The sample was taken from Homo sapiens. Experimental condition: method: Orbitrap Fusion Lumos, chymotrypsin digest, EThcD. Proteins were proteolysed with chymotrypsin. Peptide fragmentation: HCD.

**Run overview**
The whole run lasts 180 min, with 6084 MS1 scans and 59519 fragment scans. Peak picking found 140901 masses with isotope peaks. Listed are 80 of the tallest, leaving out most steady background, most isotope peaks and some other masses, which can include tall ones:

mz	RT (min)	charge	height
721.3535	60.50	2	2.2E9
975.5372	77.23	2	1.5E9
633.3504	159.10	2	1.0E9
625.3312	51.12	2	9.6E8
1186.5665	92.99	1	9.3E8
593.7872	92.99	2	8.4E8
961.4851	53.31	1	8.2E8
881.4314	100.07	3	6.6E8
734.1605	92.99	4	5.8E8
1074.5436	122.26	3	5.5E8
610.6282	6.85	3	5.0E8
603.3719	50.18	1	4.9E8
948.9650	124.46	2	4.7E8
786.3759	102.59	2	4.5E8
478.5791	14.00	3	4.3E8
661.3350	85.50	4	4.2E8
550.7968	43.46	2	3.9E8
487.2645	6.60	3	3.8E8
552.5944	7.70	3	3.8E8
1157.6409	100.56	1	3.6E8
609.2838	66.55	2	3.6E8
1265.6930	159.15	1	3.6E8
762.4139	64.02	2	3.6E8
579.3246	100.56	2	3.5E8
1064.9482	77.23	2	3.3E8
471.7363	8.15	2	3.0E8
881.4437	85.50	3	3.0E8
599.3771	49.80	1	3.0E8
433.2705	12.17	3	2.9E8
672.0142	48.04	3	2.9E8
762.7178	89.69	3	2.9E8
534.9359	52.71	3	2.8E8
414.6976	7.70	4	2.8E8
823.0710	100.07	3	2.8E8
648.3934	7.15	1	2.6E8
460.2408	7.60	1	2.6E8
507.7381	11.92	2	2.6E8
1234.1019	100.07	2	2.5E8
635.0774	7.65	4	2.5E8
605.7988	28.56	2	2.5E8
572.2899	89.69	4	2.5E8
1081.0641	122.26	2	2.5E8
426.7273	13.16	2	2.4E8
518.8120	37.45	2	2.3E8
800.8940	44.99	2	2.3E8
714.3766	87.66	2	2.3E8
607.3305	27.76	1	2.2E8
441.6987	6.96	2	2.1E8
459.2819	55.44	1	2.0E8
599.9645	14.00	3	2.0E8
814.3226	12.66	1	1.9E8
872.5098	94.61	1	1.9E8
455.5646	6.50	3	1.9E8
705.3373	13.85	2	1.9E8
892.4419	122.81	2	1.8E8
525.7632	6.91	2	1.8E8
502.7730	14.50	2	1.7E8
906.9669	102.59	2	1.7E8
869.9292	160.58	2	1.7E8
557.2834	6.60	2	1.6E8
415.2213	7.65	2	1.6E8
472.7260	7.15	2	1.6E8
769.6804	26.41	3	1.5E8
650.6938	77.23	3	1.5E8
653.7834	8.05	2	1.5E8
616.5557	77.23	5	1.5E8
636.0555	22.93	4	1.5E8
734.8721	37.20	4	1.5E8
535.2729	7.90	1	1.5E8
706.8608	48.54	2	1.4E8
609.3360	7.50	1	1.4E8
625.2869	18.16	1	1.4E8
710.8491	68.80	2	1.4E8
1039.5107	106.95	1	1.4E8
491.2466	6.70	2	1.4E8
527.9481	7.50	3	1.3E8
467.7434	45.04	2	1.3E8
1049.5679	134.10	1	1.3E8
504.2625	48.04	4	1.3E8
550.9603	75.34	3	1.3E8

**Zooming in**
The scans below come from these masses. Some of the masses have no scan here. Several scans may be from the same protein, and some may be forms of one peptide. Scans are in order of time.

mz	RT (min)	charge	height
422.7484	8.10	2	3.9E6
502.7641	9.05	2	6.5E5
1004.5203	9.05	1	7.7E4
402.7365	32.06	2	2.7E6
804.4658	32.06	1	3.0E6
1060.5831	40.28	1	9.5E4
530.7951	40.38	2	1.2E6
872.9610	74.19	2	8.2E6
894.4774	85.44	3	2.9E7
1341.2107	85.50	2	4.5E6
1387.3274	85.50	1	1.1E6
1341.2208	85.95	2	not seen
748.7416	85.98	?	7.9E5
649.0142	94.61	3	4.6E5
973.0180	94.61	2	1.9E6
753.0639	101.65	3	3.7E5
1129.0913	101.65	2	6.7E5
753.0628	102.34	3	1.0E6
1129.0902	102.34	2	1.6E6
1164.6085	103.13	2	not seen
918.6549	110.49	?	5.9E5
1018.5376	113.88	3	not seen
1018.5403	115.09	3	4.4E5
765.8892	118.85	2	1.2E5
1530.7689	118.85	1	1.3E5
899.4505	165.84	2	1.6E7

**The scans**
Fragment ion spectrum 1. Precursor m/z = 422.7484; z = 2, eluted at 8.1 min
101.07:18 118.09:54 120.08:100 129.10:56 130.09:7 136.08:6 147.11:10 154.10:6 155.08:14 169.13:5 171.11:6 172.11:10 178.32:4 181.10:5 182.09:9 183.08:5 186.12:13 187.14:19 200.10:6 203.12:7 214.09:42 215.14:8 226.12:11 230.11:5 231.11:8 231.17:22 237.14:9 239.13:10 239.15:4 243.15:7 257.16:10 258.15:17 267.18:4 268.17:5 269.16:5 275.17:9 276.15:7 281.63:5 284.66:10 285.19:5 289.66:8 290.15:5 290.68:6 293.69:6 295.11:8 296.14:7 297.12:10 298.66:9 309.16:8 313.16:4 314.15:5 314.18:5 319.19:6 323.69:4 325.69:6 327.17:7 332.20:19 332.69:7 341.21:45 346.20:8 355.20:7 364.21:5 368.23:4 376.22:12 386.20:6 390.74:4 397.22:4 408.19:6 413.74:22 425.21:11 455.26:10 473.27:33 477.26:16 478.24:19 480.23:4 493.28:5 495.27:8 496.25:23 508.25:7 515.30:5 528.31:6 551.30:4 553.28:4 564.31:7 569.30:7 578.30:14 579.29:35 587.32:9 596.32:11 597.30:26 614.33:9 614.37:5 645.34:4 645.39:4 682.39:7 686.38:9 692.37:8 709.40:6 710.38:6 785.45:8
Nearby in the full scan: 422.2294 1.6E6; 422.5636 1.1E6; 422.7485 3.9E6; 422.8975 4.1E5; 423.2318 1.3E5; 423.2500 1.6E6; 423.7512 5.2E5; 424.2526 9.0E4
Peak assignments:
m/z 118.09: y1
m/z 597.30: b6-NH3
m/z 496.25: b5-NH3
m/z 231.17: y2
m/z 413.74: parent-H2O²⁺
m/z 101.07: a1
m/z 425.21: b4-NH3
m/z 596.32: b6-H2O
m/z 172.11: a2
m/z 297.12: b3-NH3
m/z 614.33: b6
m/z 182.09: b2-H2O
m/z 298.66: b6-H2O²⁺
m/z 495.27: b5-H2O
m/z 296.14: b3-H2O
m/z 355.20: b7-H2O²⁺
m/z 200.10: b2
m/z 709.40: b7-H2O
m/z 710.38: b7-NH3
m/z 183.08: b2-NH3
m/z 314.18: int. ANK
m/z 314.15: b3
m/z 364.21: b7²⁺
m/z 645.39: y6
Interpretation: QANKATLV
Est. probability: 98%
Also possible: none close
From: Immunoglobulin lambda-1 light chain (P0DOX8) (or a close relative)

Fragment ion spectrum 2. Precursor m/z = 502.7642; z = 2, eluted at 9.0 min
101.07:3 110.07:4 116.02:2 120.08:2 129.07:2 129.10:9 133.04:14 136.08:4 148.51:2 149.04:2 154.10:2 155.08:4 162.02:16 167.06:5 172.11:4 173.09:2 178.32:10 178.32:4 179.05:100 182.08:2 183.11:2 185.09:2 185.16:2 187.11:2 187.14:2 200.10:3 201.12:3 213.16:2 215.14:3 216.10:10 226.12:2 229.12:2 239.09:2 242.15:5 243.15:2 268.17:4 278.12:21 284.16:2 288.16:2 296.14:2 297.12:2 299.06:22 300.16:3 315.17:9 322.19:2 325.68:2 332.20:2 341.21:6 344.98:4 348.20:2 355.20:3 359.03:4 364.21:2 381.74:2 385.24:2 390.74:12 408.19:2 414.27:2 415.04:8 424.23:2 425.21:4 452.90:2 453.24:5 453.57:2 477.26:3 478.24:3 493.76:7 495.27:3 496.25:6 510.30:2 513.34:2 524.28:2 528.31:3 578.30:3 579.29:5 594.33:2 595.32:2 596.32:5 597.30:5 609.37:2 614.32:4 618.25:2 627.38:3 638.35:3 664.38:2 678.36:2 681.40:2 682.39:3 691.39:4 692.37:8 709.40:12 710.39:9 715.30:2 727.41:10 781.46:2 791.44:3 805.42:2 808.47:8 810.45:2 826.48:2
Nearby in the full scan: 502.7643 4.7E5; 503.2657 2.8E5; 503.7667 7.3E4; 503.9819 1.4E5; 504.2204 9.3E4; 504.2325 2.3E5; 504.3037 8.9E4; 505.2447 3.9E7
Against scan 1, this peptide measures about 160.03 Da heavier. The peaks in common include scan 1's b2, b6 and b7²⁺. Moved by the same mass: that scan's y1 to 278.12 (y2 here), y6 to 805.42 (y7 here).
Peak assignments:
m/z 179.05: y1
m/z 278.12: y2
m/z 133.04: immonium C(cam)
m/z 709.40: b7-H2O
m/z 727.41: b7
m/z 710.39: b7-NH3
m/z 808.47: b8-H2O
m/z 493.76: parent-H2O²⁺
m/z 496.25: b5-NH3
m/z 597.30: b6-NH3
m/z 596.32: b6-H2O
m/z 614.32: b6
m/z 172.11: a2
m/z 425.21: b4-NH3
m/z 691.39: y6
m/z 155.08: int. AT-H2O
m/z 101.07: a1
m/z 200.10: b2
m/z 215.14: int. TL
m/z 495.27: b5-H2O
m/z 355.20: b7-H2O²⁺
m/z 185.16: int. LV-CO
m/z 173.09: int. AT
m/z 805.42: y7
m/z 826.48: b8
m/z 385.24: int. ATLV
m/z 243.15: int. NK
m/z 297.12: b3-NH3
m/z 414.27: int. KATL
m/z 213.16: int. LV
m/z 424.23: b4-H2O
m/z 187.14: int. TL-CO
m/z 296.14: b3-H2O
m/z 364.21: b7²⁺
Interpretation: QANKATLVC(+57.02)
Est. probability: 99%
Also possible: none close
From: Immunoglobulin lambda-1 light chain (P0DOX8) (or a close relative)

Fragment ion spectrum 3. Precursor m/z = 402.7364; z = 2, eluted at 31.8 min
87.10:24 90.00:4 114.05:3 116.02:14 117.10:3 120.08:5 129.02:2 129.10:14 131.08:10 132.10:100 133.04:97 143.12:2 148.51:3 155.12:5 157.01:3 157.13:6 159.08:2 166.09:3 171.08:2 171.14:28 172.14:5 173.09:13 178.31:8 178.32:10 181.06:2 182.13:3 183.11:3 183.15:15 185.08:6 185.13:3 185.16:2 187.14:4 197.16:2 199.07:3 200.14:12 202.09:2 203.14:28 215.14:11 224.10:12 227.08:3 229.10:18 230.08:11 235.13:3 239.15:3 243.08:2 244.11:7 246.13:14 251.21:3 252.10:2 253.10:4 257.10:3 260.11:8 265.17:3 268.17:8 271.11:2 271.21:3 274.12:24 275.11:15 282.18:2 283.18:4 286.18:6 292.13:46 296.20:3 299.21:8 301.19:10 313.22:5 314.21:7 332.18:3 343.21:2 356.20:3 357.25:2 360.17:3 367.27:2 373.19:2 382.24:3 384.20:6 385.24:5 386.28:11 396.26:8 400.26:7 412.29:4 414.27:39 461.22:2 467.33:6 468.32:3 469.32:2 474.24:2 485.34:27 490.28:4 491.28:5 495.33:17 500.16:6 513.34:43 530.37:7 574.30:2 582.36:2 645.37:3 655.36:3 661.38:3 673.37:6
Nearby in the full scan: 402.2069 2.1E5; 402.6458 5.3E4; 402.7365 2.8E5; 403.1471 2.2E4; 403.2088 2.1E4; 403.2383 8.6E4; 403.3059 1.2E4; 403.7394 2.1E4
Peak assignments:
m/z 132.10: y1
m/z 133.04: immonium C(cam)
m/z 292.13: y2
m/z 513.34: b5
m/z 414.27: b4
m/z 485.34: a5
m/z 274.12: y2-H2O
m/z 495.33: b5-H2O
m/z 200.14: b2
m/z 386.28: a4
m/z 301.19: b3
m/z 268.17: int. ATL-H2O
m/z 396.26: b4-H2O
m/z 314.21: int. TLV
m/z 673.37: b6
m/z 286.18: int. ATL
m/z 172.14: a2
m/z 385.24: int. ATLV
m/z 283.18: b3-H2O
m/z 182.13: b2-H2O
m/z 296.20: int. TLV-H2O
m/z 645.37: a6
m/z 183.11: b2-NH3
m/z 655.36: b6-H2O
m/z 474.24: int. TLVC(+57.02)
m/z 373.19: y3-H2O
Interpretation: KATLVC(+57.02)L
Est. probability: 99%
Also possible: none close
From: Immunoglobulin lambda-1 light chain (P0DOX8) (or a close relative)

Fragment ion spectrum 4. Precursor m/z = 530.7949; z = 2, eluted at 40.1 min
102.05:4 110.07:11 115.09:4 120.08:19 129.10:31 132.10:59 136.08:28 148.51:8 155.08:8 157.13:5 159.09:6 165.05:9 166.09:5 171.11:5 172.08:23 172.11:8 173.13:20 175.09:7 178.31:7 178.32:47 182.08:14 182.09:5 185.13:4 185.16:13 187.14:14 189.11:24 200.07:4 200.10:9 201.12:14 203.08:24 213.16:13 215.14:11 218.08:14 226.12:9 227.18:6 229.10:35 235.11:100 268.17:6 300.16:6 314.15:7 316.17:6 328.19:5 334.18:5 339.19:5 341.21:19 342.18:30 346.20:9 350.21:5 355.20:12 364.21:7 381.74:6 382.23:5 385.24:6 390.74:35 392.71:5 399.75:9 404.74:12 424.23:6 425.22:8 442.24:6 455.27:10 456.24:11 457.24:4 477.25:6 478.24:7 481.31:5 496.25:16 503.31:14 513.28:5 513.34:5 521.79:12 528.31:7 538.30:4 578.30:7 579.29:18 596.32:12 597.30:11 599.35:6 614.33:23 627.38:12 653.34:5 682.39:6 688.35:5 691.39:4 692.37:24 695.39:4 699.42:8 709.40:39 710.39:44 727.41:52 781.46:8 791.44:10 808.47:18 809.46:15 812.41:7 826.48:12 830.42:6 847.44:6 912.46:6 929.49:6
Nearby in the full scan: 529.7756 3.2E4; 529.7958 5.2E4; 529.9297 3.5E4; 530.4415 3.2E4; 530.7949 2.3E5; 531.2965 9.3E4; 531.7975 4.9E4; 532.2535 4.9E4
Relative to scan 2, this peptide measures about 56.06 Da heavier. Shared peaks include scan 2's b2, b6, b7, b7²⁺ and b8. Shifted by that mass: that scan's y1 to 235.11 (y2 here), y2 to 334.18 (y3 here).
Peak assignments:
m/z 235.11: y2
m/z 132.10: y1
m/z 727.41: b7
m/z 710.39: b7-NH3
m/z 709.40: b7-H2O
m/z 614.33: b6
m/z 808.47: b8-H2O
m/z 496.25: b5-NH3
m/z 809.46: b8-NH3
m/z 826.48: b8
m/z 404.74: b8-H2O²⁺
m/z 521.79: parent-H2O²⁺
m/z 355.20: b7-H2O²⁺
m/z 596.32: b6-H2O
m/z 456.24: b9-H2O²⁺
m/z 597.30: b6-NH3
m/z 200.10: b2
m/z 172.11: a2
m/z 425.22: b4-NH3
m/z 699.42: a7
m/z 364.21: b7²⁺
m/z 314.15: b3
m/z 442.24: b4
m/z 929.49: b9
m/z 912.46: b9-NH3
m/z 385.24: int. ATLV
m/z 316.17: y3-H2O
m/z 424.23: b4-H2O
m/z 513.28: b5
m/z 182.09: b2-H2O
m/z 334.18: y3
Interpretation: QANKATLVCL
Est. probability: 99%
Also possible: none close
From: Immunoglobulin lambda-1 light chain (P0DOX8) (or a close relative)

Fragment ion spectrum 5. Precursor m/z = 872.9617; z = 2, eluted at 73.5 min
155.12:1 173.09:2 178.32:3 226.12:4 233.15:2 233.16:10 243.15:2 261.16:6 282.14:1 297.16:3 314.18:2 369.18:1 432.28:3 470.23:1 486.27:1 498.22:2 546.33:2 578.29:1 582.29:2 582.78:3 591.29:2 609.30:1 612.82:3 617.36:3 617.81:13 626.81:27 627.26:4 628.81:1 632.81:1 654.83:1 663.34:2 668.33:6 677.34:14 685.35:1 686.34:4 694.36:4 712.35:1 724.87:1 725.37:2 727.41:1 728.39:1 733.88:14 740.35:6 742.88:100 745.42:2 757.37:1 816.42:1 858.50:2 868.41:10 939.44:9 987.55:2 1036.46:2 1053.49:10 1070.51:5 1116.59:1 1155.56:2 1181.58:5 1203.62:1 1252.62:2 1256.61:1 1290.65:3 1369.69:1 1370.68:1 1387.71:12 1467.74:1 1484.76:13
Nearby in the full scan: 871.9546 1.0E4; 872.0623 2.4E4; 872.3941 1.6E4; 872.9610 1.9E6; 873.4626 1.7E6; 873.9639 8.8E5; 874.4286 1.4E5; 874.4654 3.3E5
Peak assignments:
m/z 742.88: y14²⁺
m/z 733.88: y14-H2O²⁺
m/z 1484.76: y14
m/z 1387.71: y13
m/z 233.16: a2
m/z 261.16: b2
m/z 1181.58: b11-H2O
m/z 627.26: int. PPSSEE
m/z 694.36: y13²⁺
m/z 432.28: y4
m/z 617.36: y6
m/z 1290.65: y12
m/z 498.22: int. PPSSE
m/z 546.33: y5
m/z 233.15: y2
m/z 243.15: int. NK
m/z 858.50: y8
m/z 745.42: y7
m/z 987.55: y9
m/z 314.18: int. ANK
m/z 173.09: int. AT
m/z 282.14: int. PPS
m/z 1203.62: y11
m/z 685.35: y13-H2O²⁺
m/z 728.39: y7-NH3
m/z 1370.68: y13-NH3
m/z 369.18: int. PPSS
m/z 816.42: y15²⁺
m/z 1116.59: y10
m/z 1467.74: y14-NH3
m/z 727.41: y7-H2O
m/z 1369.69: y13-H2O
Interpretation: LFPPSSEELQANKATL
Est. probability: 99%
Also possible: none close
From: Immunoglobulin lambda-1 light chain (P0DOX8) (or a close relative)

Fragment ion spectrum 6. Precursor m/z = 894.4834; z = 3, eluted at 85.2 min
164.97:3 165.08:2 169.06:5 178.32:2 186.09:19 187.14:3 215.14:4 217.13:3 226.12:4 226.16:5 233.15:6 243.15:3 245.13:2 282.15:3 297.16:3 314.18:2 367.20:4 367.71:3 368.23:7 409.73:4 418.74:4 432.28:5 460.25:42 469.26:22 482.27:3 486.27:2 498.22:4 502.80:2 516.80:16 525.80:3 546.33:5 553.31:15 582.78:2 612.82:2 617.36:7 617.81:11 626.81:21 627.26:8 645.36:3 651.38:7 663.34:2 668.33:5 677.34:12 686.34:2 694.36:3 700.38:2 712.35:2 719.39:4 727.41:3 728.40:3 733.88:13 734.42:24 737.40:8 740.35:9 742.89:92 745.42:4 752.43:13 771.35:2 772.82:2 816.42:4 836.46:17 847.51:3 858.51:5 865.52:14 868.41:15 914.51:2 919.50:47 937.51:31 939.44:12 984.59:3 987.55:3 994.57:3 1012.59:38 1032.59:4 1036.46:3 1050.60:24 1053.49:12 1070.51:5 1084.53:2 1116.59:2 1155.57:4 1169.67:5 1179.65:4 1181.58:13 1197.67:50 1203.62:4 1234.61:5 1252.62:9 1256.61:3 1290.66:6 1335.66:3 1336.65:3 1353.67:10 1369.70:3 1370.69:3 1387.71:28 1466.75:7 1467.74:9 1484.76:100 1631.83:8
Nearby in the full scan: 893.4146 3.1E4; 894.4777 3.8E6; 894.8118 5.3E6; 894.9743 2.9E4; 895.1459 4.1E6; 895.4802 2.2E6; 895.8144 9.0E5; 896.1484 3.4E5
Compared with scan 5, this peptide measures about 936.52 Da heavier. Shared peaks include that scan's y10, y11, y12, y13, y13²⁺, y14, y14²⁺ and y15²⁺. Moved by the same mass: that scan's b2 to 1197.67 (b11 here).
Peak assignments:
m/z 1484.76: y14
m/z 742.89: y14²⁺
m/z 1197.67: b11
m/z 919.50: b9-H2O
m/z 460.25: b9-H2O²⁺
m/z 937.51: b9
m/z 1387.71: y13
m/z 1050.60: b10
m/z 469.26: b9²⁺
m/z 186.09: int. AN
m/z 836.46: b8
m/z 516.80: b10-H2O²⁺
m/z 733.88: y14-H2O²⁺
m/z 1467.74: y14-NH3
m/z 627.26: int. PPSSEE
m/z 737.40: b7
m/z 1631.83: y15
m/z 1466.75: y14-H2O
m/z 617.36: y6
m/z 233.15: y2
m/z 1290.66: y12
m/z 226.16: int. PK
m/z 1169.67: a11
m/z 432.28: y4
m/z 546.33: y5
m/z 858.51: y8
m/z 226.12: b2
m/z 745.42: y7
m/z 1179.65: b11-H2O
m/z 409.73: b8-H2O²⁺
m/z 418.74: b8²⁺
m/z 498.22: int. PPSSE
m/z 816.42: y15²⁺
m/z 719.39: b7-H2O
m/z 1032.59: b10-H2O
m/z 215.14: y2-H2O
m/z 1203.62: y11
m/z 694.36: y13²⁺
m/z 1370.69: y13-NH3
m/z 525.80: b10²⁺
m/z 282.15: int. PPS
m/z 987.55: y9
m/z 217.13: int. FP-CO
m/z 243.15: int. NK
m/z 728.40: y7-NH3
m/z 1369.70: y13-H2O
m/z 727.41: y7-H2O
m/z 314.18: int. KAN
m/z 245.13: int. FP
m/z 1116.59: y10
Interpretation: QPKANPTVTLFPPSSEELQANKATL
Est. probability: 90%
Also possible: none close
From: Immunoglobulin lambda-1 light chain (P0DOX8) (or a close relative)

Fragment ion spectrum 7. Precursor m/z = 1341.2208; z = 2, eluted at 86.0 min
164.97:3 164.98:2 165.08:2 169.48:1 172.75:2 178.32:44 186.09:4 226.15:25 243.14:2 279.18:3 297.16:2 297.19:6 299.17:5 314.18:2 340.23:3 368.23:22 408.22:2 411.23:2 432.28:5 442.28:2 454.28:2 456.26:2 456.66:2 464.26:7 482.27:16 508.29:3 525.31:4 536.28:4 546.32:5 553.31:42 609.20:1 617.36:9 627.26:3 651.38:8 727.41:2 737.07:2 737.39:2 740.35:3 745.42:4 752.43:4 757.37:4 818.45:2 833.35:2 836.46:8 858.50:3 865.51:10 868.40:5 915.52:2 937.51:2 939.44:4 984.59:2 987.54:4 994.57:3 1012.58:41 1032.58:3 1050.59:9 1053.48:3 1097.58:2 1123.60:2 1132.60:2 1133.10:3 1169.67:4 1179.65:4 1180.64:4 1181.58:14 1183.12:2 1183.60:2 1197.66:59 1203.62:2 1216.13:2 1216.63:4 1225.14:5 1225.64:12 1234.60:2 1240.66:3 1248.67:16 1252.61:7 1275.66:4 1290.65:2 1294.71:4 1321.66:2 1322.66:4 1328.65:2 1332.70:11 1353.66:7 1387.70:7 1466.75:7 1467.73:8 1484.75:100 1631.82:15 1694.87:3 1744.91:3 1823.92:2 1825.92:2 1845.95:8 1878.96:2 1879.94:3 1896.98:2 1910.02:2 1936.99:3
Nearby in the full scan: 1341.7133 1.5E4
Same neutral mass as scan 6, in a different charge state. Shared peaks include scan 6's y7, y8, y9, y11, y12, y13, y14 and y15.
Peak assignments:
m/z 1484.75: y14
m/z 1197.66: b11
m/z 226.15: int. PK
m/z 1631.82: y15
m/z 1225.64: b23²⁺+i
m/z 1332.70: parent-NH3²⁺
m/z 1050.59: b10
m/z 617.36: y6
m/z 1467.73: y14-NH3
m/z 1845.95: y17
m/z 836.46: b8
m/z 1387.70: y13
m/z 1466.75: y14-H2O
m/z 297.19: int. PKA
m/z 546.32: y5
m/z 432.28: y4
m/z 1225.14: b23²⁺
m/z 1275.66: b24²⁺
m/z 1216.63: b23-NH3²⁺
m/z 1169.67: a11
m/z 186.09: int. AN
m/z 1180.64: b11-NH3
m/z 987.54: y9
m/z 745.42: y7
m/z 1294.71: b12
m/z 1179.65: b11-H2O
m/z 1032.58: b10-H2O
m/z 858.50: y8
m/z 1744.91: y16
m/z 627.26: int. PPSSEE
m/z 1936.99: b18
m/z 508.29: int. PKANP
m/z 1694.87: b16
m/z 937.51: b9
m/z 1823.92: b17
m/z 1216.13: b23-H2O²⁺
m/z 411.23: int. PKAN
m/z 1290.65: y12
m/z 314.18: int. KAN
m/z 1203.62: y11
m/z 408.22: b4-NH3
m/z 818.45: b8-H2O
m/z 737.39: b7
m/z 243.14: int. NK
m/z 727.41: y7-H2O
Interpretation: QPKANPTVTLFPPSSEELQANKATL
Est. probability: 90%
Also possible: none close
From: Immunoglobulin lambda-1 light chain (P0DOX8) (or a close relative)

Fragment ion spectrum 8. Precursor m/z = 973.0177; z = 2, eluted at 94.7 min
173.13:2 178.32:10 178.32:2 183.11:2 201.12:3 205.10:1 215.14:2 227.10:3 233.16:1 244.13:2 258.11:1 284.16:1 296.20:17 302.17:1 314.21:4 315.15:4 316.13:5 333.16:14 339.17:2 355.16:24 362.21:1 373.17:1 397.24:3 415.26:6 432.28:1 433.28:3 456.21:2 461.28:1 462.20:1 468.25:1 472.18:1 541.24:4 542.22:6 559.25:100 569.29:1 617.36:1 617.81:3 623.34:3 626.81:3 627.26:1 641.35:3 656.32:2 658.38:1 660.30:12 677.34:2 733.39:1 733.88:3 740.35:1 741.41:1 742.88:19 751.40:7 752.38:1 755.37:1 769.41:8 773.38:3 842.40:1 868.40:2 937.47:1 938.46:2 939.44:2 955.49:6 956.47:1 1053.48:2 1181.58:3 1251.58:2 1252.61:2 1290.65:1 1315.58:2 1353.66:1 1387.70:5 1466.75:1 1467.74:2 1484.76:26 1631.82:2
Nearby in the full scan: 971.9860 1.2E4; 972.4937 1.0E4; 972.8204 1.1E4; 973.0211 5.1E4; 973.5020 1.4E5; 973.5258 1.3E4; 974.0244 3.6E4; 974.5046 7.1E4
Compared with scan 5, the neutral mass is about 200.11 Da heavier. Shared peaks include scan 5's y4, y6, y12, y13, y14 and y14²⁺. Shifted by that mass: that scan's b2 to 461.28 (b4 here).
Peak assignments:
m/z 1484.76: y14
m/z 742.88: y14²⁺
m/z 296.20: b3-H2O
m/z 415.26: y4-NH3
m/z 1387.70: y13
m/z 314.21: b3
m/z 733.88: y14-H2O²⁺
m/z 201.12: b2
m/z 433.28: a4
m/z 183.11: b2-H2O
m/z 173.13: a2
m/z 215.14: y2-H2O
m/z 1631.82: y15
m/z 1467.74: y14-NH3
m/z 627.26: int. PPSSEE
m/z 1466.75: y14-H2O
m/z 1290.65: y12
m/z 362.21: int. TLF
m/z 617.36: y6
m/z 432.28: y4
m/z 461.28: b4
Interpretation: VTLFPPSSEELQANKATL
Est. probability: 90%
Also possible: none close
From: Immunoglobulin lambda-1 light chain (P0DOX8) (or a close relative)

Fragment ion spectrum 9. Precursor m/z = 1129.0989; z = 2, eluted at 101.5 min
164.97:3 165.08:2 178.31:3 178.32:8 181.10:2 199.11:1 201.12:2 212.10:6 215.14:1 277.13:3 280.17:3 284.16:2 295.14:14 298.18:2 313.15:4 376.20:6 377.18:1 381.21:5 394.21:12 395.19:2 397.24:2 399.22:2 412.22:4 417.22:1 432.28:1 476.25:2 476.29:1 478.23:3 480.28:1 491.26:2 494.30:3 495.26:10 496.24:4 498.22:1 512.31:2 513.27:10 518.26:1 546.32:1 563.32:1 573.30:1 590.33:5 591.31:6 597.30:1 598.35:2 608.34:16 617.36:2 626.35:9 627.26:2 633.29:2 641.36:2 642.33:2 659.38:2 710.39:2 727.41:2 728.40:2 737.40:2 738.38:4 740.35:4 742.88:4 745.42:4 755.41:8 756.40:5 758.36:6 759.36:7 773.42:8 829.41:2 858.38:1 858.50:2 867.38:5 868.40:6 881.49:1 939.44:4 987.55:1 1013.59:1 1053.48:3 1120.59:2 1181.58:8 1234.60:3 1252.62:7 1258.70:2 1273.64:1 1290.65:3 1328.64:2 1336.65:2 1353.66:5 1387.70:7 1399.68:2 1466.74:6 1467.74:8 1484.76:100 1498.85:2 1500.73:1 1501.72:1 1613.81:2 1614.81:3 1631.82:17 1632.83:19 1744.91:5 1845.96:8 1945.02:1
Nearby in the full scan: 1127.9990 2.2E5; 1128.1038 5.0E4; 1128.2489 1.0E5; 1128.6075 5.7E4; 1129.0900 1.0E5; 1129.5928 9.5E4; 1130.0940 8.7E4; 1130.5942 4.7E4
Against scan 8, the neutral mass is about 312.16 Da heavier. Shared peaks include that scan's y4, y6, y12, y13, y14, y14²⁺ and y15.
Peak assignments:
m/z 1484.76: y14
m/z 1632.83: y15+i
m/z 1631.82: y15
m/z 608.34: b6-H2O
m/z 295.14: b3-H2O
m/z 394.21: b4-H2O
m/z 495.26: b5-H2O
m/z 513.27: b5
m/z 626.35: b6
m/z 755.41: b7-H2O
m/z 1845.96: y17
m/z 773.42: b7
m/z 1467.74: y14-NH3
m/z 1387.70: y13
m/z 1252.62: b12-H2O
m/z 212.10: b2
m/z 1466.74: y14-H2O
m/z 756.40: b7-NH3
m/z 1744.91: y16
m/z 412.22: b4
m/z 745.42: y7
m/z 742.88: y14²⁺
m/z 313.15: b3
m/z 496.24: b5-NH3
m/z 1614.81: y15-NH3
m/z 1290.65: y12
m/z 280.17: int. PTV-H2O
m/z 399.22: int. PTVT
m/z 598.35: a6
m/z 1399.68: b13
m/z 617.36: y6
m/z 512.31: int. PTVTL
m/z 727.41: y7-H2O
m/z 1613.81: y15-H2O
m/z 627.26: int. PPSSEE
m/z 858.50: y8
m/z 659.38: int. PTVTLF
m/z 201.12: int. TV
m/z 728.40: y7-NH3
m/z 298.18: int. PTV
m/z 395.19: b4-NH3
m/z 181.10: int. PT-H2O
m/z 498.22: int. PPSSE
m/z 199.11: int. PT
m/z 1945.02: y18
m/z 215.14: y2-H2O
m/z 546.32: y5
m/z 987.55: y9
m/z 432.28: y4
Interpretation: NPTVTLFPPSSEELQANKATL
Est. probability: 90%
Also possible: none close
From: Immunoglobulin lambda-1 light chain (P0DOX8) (or a close relative)

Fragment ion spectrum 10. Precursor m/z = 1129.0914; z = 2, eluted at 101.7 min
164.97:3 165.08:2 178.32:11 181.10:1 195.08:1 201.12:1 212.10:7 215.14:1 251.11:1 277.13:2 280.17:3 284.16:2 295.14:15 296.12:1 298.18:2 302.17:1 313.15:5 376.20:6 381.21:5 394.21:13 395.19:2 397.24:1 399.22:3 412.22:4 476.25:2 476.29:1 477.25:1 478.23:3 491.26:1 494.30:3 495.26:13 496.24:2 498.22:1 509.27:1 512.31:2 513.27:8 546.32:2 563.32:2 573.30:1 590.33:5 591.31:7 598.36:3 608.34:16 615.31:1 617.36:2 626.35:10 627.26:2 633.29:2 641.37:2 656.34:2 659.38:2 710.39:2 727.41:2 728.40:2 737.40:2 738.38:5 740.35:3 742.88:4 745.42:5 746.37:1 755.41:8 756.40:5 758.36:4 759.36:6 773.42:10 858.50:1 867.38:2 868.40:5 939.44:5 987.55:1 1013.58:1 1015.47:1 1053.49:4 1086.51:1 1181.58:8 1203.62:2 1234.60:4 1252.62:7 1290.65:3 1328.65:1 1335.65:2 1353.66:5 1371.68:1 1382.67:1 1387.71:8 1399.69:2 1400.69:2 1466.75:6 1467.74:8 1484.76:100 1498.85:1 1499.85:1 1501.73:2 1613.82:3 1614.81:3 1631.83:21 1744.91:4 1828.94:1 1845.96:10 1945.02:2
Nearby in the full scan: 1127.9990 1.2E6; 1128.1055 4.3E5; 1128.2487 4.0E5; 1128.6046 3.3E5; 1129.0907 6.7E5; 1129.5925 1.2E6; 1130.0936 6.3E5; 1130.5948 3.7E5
Same precursor as scan 9 and at about the same time. The peaks in common include that scan's y12, y13, y14, y14²⁺, y15, y16, y17 and y18.
Peak assignments:
m/z 1484.76: y14
m/z 1631.83: y15
m/z 608.34: b6-H2O
m/z 295.14: b3-H2O
m/z 394.21: b4-H2O
m/z 495.26: b5-H2O
m/z 626.35: b6
m/z 773.42: b7
m/z 1845.96: y17
m/z 513.27: b5
m/z 1467.74: y14-NH3
m/z 1387.71: y13
m/z 755.41: b7-H2O
m/z 1252.62: b12-H2O
m/z 212.10: b2
m/z 1466.75: y14-H2O
m/z 745.42: y7
m/z 756.40: b7-NH3
m/z 313.15: b3
m/z 1744.91: y16
m/z 742.88: y14²⁺
m/z 412.22: b4
m/z 280.17: int. PTV-H2O
m/z 598.36: a6
m/z 1290.65: y12
m/z 399.22: int. PTVT
m/z 1614.81: y15-NH3
m/z 1613.82: y15-H2O
m/z 617.36: y6
m/z 627.26: int. PPSSEE
m/z 496.24: b5-NH3
m/z 298.18: int. PTV
m/z 727.41: y7-H2O
m/z 728.40: y7-NH3
m/z 659.38: int. PTVTLF
m/z 546.32: y5
m/z 395.19: b4-NH3
m/z 512.31: int. PTVTL
m/z 1945.02: y18
m/z 284.16: int. TVT-H2O
m/z 1203.62: y11
m/z 215.14: y2-H2O
m/z 498.22: int. PPSSE
m/z 201.12: int. TV
m/z 195.08: b2-NH3
m/z 302.17: int. TVT
m/z 858.50: y8
m/z 296.12: b3-NH3
m/z 1828.94: y17-NH3
m/z 987.55: y9
Interpretation: NPTVTLFPPSSEELQANKATL
Est. probability: 99%
Also possible: none close
From: Immunoglobulin lambda-1 light chain (P0DOX8) (or a close relative)

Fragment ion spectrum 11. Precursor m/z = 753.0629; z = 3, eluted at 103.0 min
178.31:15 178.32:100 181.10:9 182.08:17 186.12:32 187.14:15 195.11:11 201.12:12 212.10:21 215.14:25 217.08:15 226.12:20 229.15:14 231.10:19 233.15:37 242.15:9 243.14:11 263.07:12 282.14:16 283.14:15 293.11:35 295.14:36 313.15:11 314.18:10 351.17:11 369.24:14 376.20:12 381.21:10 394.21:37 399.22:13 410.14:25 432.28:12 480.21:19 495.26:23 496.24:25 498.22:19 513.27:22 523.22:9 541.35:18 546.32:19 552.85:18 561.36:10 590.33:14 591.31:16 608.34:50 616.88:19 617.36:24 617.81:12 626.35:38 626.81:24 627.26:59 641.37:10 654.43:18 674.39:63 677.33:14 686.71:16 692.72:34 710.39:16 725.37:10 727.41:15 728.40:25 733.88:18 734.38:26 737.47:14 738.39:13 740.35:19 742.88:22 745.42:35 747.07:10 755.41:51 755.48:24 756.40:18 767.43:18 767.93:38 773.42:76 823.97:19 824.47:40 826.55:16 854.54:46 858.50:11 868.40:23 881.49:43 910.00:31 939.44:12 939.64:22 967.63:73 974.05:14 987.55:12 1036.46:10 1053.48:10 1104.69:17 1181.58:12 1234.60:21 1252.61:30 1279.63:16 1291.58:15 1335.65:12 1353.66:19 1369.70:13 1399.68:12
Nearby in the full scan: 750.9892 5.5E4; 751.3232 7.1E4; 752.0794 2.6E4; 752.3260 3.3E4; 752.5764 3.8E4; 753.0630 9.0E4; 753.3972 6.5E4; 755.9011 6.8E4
The same neutral mass as scan 10, at another charge. Shared peaks include scan 10's b6, b7, y5, y6, y7, y8, y9 and y14²⁺.
Peak assignments:
m/z 773.42: b7
m/z 627.26: int. PPSSEE
m/z 755.41: b7-H2O
m/z 608.34: b6-H2O
m/z 626.35: b6
m/z 394.21: b4-H2O
m/z 233.15: y2
m/z 295.14: b3-H2O
m/z 745.42: y7
m/z 1252.61: b12-H2O
m/z 734.38: y14-H2O²⁺+i
m/z 215.14: y2-H2O
m/z 728.40: y7-NH3
m/z 496.24: b5-NH3
m/z 617.36: y6
m/z 495.26: b5-H2O
m/z 513.27: b5
m/z 742.88: y14²⁺
m/z 212.10: b2
m/z 546.32: y5
m/z 498.22: int. PPSSE
m/z 733.88: y14-H2O²⁺
m/z 282.14: int. PPS
m/z 727.41: y7-H2O
m/z 399.22: int. PTVT
m/z 1369.70: y13-H2O
m/z 987.55: y9
m/z 432.28: y4
m/z 1399.68: b13
m/z 858.50: y8
m/z 313.15: b3
m/z 314.18: int. ANK
Interpretation: NPTVTLFPPSSEELQANKATL
Est. probability: 99%
Also possible: none close
From: Immunoglobulin lambda-1 light chain (P0DOX8) (or a close relative)

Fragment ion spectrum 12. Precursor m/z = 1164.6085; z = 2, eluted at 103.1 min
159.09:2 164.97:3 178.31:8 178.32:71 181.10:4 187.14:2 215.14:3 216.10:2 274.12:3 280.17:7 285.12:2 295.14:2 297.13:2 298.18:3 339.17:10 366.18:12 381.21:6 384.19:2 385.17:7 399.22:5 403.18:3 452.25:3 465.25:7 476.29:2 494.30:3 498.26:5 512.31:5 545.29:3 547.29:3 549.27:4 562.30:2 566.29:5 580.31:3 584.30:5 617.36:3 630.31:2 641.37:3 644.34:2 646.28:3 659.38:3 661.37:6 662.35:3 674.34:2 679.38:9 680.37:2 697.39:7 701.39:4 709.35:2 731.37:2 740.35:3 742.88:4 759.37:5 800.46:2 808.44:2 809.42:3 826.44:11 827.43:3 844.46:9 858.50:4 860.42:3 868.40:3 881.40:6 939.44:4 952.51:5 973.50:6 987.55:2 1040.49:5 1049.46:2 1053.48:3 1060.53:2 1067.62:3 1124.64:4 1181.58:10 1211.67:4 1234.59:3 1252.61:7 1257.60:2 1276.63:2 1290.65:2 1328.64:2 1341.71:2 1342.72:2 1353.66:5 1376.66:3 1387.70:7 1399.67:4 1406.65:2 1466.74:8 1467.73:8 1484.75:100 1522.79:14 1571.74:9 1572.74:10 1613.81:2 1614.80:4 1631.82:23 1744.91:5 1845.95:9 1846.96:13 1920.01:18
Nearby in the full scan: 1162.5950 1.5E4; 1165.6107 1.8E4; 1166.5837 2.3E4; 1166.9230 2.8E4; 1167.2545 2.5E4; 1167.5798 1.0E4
Against scan 9, the neutral mass is about 71.02 Da heavier. Recurring here: that scan's y9, y12, y13, y14, y14²⁺, y15, y16 and y17. Shifted by that mass: that scan's b6 to 697.39 (b7 here), b7 to 844.46 (b8 here).
Peak assignments:
m/z 1484.75: y14
m/z 1631.82: y15
m/z 1846.96: y17+i
m/z 366.18: b4-H2O
m/z 826.44: b8-H2O
m/z 844.46: b8
m/z 1845.95: y17
m/z 679.38: b7-H2O
m/z 1467.73: y14-NH3
m/z 1466.74: y14-H2O
m/z 697.39: b7
m/z 465.25: b5-H2O
m/z 280.17: int. PTV-H2O
m/z 1387.70: y13
m/z 1744.91: y16
m/z 566.29: b6-H2O
m/z 399.22: int. PTVT
m/z 512.31: int. PTVTL
m/z 584.30: b6
m/z 1614.80: y15-NH3
m/z 742.88: y14²⁺
m/z 858.50: y8
m/z 617.36: y6
m/z 298.18: int. PTV
m/z 659.38: int. PTVTLF
m/z 827.43: b8-NH3
m/z 215.14: y2-H2O
m/z 1290.65: y12
m/z 1613.81: y15-H2O
m/z 384.19: b4
m/z 987.55: y9
Interpretation: ANPTVTLFPPSSEELQANKATL
Est. probability: 90%
Also possible: none close
From: Immunoglobulin lambda-1 light chain (P0DOX8) (or a close relative)

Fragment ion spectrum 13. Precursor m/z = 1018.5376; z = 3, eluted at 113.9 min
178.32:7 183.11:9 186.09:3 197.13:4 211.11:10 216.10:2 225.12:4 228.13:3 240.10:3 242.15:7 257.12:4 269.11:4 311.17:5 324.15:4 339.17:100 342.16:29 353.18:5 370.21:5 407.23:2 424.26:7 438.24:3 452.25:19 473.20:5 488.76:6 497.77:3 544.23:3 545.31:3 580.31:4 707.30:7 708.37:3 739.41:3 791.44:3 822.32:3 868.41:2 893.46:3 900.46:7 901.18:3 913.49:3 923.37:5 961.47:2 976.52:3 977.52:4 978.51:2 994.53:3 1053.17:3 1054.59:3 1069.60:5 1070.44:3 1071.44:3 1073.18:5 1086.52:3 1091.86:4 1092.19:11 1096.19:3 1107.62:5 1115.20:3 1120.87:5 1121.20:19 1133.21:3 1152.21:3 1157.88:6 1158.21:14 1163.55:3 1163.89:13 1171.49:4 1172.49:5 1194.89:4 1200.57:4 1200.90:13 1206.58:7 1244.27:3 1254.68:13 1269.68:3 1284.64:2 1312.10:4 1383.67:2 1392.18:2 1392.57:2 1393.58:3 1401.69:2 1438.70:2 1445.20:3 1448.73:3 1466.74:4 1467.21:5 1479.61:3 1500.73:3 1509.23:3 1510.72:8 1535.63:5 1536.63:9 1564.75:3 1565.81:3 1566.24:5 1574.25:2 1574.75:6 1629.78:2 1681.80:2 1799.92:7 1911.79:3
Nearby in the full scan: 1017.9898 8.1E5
Peak assignments:
m/z 1254.68: b12
m/z 1799.92: y17
m/z 900.46: y17²⁺
m/z 488.76: b10-H2O²⁺
m/z 1107.62: b11
m/z 977.52: b10-H2O+i
m/z 497.77: b10²⁺
m/z 976.52: b10-H2O
m/z 545.31: b11-H2O²⁺
m/z 994.53: b10
m/z 438.24: b9-H2O²⁺
m/z 186.09: b2
Interpretation: GQPKANPTVTLFPPSSEELQANKATLVCL
Est. probability: 60%
Also possible: none close
From: Immunoglobulin lambda-1 light chain (P0DOX8) (or a close relative), if the peptide is right

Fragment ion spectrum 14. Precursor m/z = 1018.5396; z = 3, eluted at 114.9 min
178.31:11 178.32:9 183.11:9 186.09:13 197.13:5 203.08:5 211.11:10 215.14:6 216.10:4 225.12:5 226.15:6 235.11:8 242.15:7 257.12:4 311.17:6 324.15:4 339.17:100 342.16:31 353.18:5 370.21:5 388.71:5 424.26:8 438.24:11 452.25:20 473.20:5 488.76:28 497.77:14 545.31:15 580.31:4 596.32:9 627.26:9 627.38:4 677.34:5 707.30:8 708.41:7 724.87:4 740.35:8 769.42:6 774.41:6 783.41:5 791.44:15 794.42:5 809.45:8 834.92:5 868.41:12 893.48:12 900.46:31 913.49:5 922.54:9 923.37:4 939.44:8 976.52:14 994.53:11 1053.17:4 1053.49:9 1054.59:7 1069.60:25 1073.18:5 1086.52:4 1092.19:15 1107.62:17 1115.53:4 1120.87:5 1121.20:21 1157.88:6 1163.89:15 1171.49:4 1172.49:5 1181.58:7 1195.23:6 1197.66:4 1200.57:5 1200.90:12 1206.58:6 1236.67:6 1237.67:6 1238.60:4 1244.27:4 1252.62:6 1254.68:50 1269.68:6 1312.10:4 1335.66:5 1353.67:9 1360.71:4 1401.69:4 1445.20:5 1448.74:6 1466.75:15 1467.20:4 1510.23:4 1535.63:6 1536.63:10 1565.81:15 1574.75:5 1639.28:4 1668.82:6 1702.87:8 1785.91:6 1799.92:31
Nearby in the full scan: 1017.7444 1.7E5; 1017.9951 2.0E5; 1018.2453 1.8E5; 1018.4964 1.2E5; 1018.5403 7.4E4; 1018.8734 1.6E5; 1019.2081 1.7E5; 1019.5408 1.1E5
Peak assignments:
m/z 1254.68: b12
m/z 900.46: y17²⁺
m/z 1799.92: y17
m/z 488.76: b10-H2O²⁺
m/z 1107.62: b11
m/z 545.31: b11-H2O²⁺
m/z 976.52: b10-H2O
m/z 497.77: b10²⁺
m/z 186.09: b2
m/z 893.48: b9
m/z 438.24: b9-H2O²⁺
m/z 994.53: b10
m/z 596.32: b6
m/z 627.26: int. PPSSEE
m/z 1702.87: y16
m/z 235.11: y2
m/z 1237.67: b12-NH3
m/z 1236.67: b12-H2O
m/z 794.42: b8
m/z 388.71: b8-H2O²⁺
m/z 1360.71: b26²⁺
Interpretation: GQPKANPTVTLFPPSSEELQANKATLVCL
Est. probability: 90%
Also possible: none close
From: Immunoglobulin lambda-1 light chain (P0DOX8) (or a close relative)

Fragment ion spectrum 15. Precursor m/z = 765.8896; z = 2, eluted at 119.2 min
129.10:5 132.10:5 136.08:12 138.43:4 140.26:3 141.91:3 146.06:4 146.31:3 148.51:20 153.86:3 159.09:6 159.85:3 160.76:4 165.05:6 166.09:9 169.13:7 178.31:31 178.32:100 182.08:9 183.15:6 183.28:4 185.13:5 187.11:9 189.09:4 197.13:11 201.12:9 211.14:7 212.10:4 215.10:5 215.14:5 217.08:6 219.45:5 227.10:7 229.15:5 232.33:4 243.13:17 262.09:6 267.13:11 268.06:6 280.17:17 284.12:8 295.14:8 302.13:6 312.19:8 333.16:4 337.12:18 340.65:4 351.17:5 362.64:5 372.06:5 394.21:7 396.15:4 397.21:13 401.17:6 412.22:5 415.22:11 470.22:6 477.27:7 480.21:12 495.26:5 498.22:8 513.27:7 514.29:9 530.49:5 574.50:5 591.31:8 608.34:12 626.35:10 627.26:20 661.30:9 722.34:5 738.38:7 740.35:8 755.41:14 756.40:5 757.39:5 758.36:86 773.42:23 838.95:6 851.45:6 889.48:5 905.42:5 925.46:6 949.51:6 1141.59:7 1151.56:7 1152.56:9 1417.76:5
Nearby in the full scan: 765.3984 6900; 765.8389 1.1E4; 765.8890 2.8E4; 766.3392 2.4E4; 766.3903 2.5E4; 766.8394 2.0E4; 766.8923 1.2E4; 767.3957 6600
Compared with scan 11, the neutral mass is about 726.40 Da lighter. Shared peaks include scan 11's b2, b5, b6 and b7. Moved by the same mass: scan 11's y8 to 132.10 (y1 here).
Peak assignments:
m/z 758.36: y7
m/z 773.42: b7
m/z 627.26: int. PPSSEE
m/z 243.13: y2-H2O
m/z 755.41: b7-H2O
m/z 608.34: b6-H2O
m/z 626.35: b6
m/z 661.30: y6
m/z 740.35: y7-H2O
m/z 498.22: int. PPSSE
m/z 295.14: b3-H2O
m/z 513.27: b5
m/z 394.21: b4-H2O
m/z 1141.59: b11
m/z 949.51: b9-H2O
m/z 401.17: int. PSSE
m/z 132.10: y1
m/z 495.26: b5-H2O
m/z 412.22: b4
m/z 905.42: y8
m/z 212.10: b2
Interpretation: NPTVTLFPPSSEEL
Est. probability: 99%
Also possible: none close
From: Immunoglobulin lambda-1 light chain (P0DOX8) (or a close relative)

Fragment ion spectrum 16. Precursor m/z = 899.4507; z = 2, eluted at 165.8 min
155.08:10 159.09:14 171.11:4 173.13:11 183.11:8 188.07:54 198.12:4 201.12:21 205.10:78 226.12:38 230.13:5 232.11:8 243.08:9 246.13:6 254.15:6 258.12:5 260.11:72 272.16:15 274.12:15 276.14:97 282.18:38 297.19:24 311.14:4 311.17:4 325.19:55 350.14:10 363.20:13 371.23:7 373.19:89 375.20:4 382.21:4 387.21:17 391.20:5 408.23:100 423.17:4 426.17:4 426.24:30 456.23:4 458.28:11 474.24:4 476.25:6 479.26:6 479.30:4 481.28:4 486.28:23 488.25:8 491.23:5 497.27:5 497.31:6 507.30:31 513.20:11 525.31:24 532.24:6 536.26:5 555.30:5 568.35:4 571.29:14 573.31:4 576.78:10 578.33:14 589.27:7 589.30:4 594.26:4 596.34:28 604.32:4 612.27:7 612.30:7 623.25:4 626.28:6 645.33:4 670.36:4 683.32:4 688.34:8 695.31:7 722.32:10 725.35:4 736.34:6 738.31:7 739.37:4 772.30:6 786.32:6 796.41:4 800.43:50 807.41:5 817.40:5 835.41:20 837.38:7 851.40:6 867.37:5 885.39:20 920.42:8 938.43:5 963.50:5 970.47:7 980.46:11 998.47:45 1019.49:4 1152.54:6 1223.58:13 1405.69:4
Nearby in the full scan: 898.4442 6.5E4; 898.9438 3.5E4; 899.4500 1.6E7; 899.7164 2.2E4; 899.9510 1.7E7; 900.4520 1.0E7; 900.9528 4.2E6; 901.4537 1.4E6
Peak assignments:
m/z 276.14: y2
m/z 373.19: b3
m/z 205.10: y1
m/z 260.11: b2
m/z 325.19: int. PGAV
m/z 800.43: y8
m/z 998.47: b8
m/z 226.12: int. PGA
m/z 426.24: int. PGAVT
m/z 525.31: int. PGAVTV
m/z 486.28: b4
m/z 835.41: b7
m/z 387.21: int. C(+57.02)LI
m/z 272.16: int. AVT
m/z 159.09: immonium W
m/z 1223.58: b11
m/z 458.28: a4
m/z 980.46: b8-H2O
m/z 513.20: int. SDFY
m/z 350.14: int. SDF
m/z 688.34: b6
m/z 232.11: a2
m/z 970.47: a8
m/z 371.23: int. AVTV
m/z 476.25: y4
m/z 1152.54: b10
m/z 254.15: int. AVT-H2O
m/z 817.40: b7-H2O
m/z 963.50: y9
m/z 555.30: b5-H2O
m/z 807.41: a7
m/z 258.12: y2-H2O
m/z 474.24: int. C(+57.02)LIS
m/z 573.31: b5
m/z 426.17: int. DFY
m/z 375.20: y3
m/z 1405.69: b13-H2O
Interpretation: VC(+57.02)LISDFYPGAVTVAW
Est. probability: 99%
Also possible: none close
From: Immunoglobulin lambda-1 light chain (P0DOX8) (or a close relative)

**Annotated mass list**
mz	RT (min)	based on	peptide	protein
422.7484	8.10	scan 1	QANKATLV	Immunoglobulin lambda-1 light chain (P0DOX8) (or a close relative)
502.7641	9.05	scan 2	QANKATLVC(+57.02)	Immunoglobulin lambda-1 light chain (P0DOX8) (or a close relative)
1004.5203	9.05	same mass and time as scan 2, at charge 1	QANKATLVC(+57.02)	Immunoglobulin lambda-1 light chain (P0DOX8) (or a close relative)
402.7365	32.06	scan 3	KATLVC(+57.02)L	Immunoglobulin lambda-1 light chain (P0DOX8) (or a close relative)
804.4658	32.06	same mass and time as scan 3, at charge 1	KATLVC(+57.02)L	Immunoglobulin lambda-1 light chain (P0DOX8) (or a close relative)
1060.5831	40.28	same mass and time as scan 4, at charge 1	QANKATLVCL	Immunoglobulin lambda-1 light chain (P0DOX8) (or a close relative)
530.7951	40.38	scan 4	QANKATLVCL	Immunoglobulin lambda-1 light chain (P0DOX8) (or a close relative)
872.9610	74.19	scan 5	LFPPSSEELQANKATL	Immunoglobulin lambda-1 light chain (P0DOX8) (or a close relative)
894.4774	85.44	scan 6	QPKANPTVTLFPPSSEELQANKATL	Immunoglobulin lambda-1 light chain (P0DOX8) (or a close relative)
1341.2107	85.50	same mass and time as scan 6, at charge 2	QPKANPTVTLFPPSSEELQANKATL	Immunoglobulin lambda-1 light chain (P0DOX8) (or a close relative)
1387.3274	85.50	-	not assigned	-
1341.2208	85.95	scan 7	QPKANPTVTLFPPSSEELQANKATL	Immunoglobulin lambda-1 light chain (P0DOX8) (or a close relative)
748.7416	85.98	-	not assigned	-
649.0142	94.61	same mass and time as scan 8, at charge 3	VTLFPPSSEELQANKATL	Immunoglobulin lambda-1 light chain (P0DOX8) (or a close relative)
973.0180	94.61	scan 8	VTLFPPSSEELQANKATL	Immunoglobulin lambda-1 light chain (P0DOX8) (or a close relative)
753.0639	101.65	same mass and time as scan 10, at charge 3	NPTVTLFPPSSEELQANKATL	Immunoglobulin lambda-1 light chain (P0DOX8) (or a close relative)
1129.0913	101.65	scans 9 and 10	NPTVTLFPPSSEELQANKATL	Immunoglobulin lambda-1 light chain (P0DOX8) (or a close relative)
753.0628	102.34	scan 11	NPTVTLFPPSSEELQANKATL	Immunoglobulin lambda-1 light chain (P0DOX8) (or a close relative)
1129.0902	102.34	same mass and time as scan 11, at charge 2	NPTVTLFPPSSEELQANKATL	Immunoglobulin lambda-1 light chain (P0DOX8) (or a close relative)
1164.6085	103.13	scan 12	ANPTVTLFPPSSEELQANKATL	Immunoglobulin lambda-1 light chain (P0DOX8) (or a close relative)
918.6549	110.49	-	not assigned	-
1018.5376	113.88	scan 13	GQPKANPTVTLFPPSSEELQANKATLVCL (uncertain)	Immunoglobulin lambda-1 light chain (P0DOX8) (or a close relative), if the peptide is right
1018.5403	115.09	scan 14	GQPKANPTVTLFPPSSEELQANKATLVCL	Immunoglobulin lambda-1 light chain (P0DOX8) (or a close relative)
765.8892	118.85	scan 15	NPTVTLFPPSSEEL	Immunoglobulin lambda-1 light chain (P0DOX8) (or a close relative)
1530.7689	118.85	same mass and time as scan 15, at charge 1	NPTVTLFPPSSEEL	Immunoglobulin lambda-1 light chain (P0DOX8) (or a close relative)
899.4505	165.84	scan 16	VC(+57.02)LISDFYPGAVTVAW	Immunoglobulin lambda-1 light chain (P0DOX8) (or a close relative)

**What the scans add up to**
- Scans 1, 2, 3, 4, 5, 6, 7, 8, 9, 10, 11, 12, 14, 15 and 16: 12 peptides of Immunoglobulin lambda-1 light chain (P0DOX8). These scans cover residues 111-152 of its 216 residues. Each could also come from a close relative. Scan 13 may belong here too.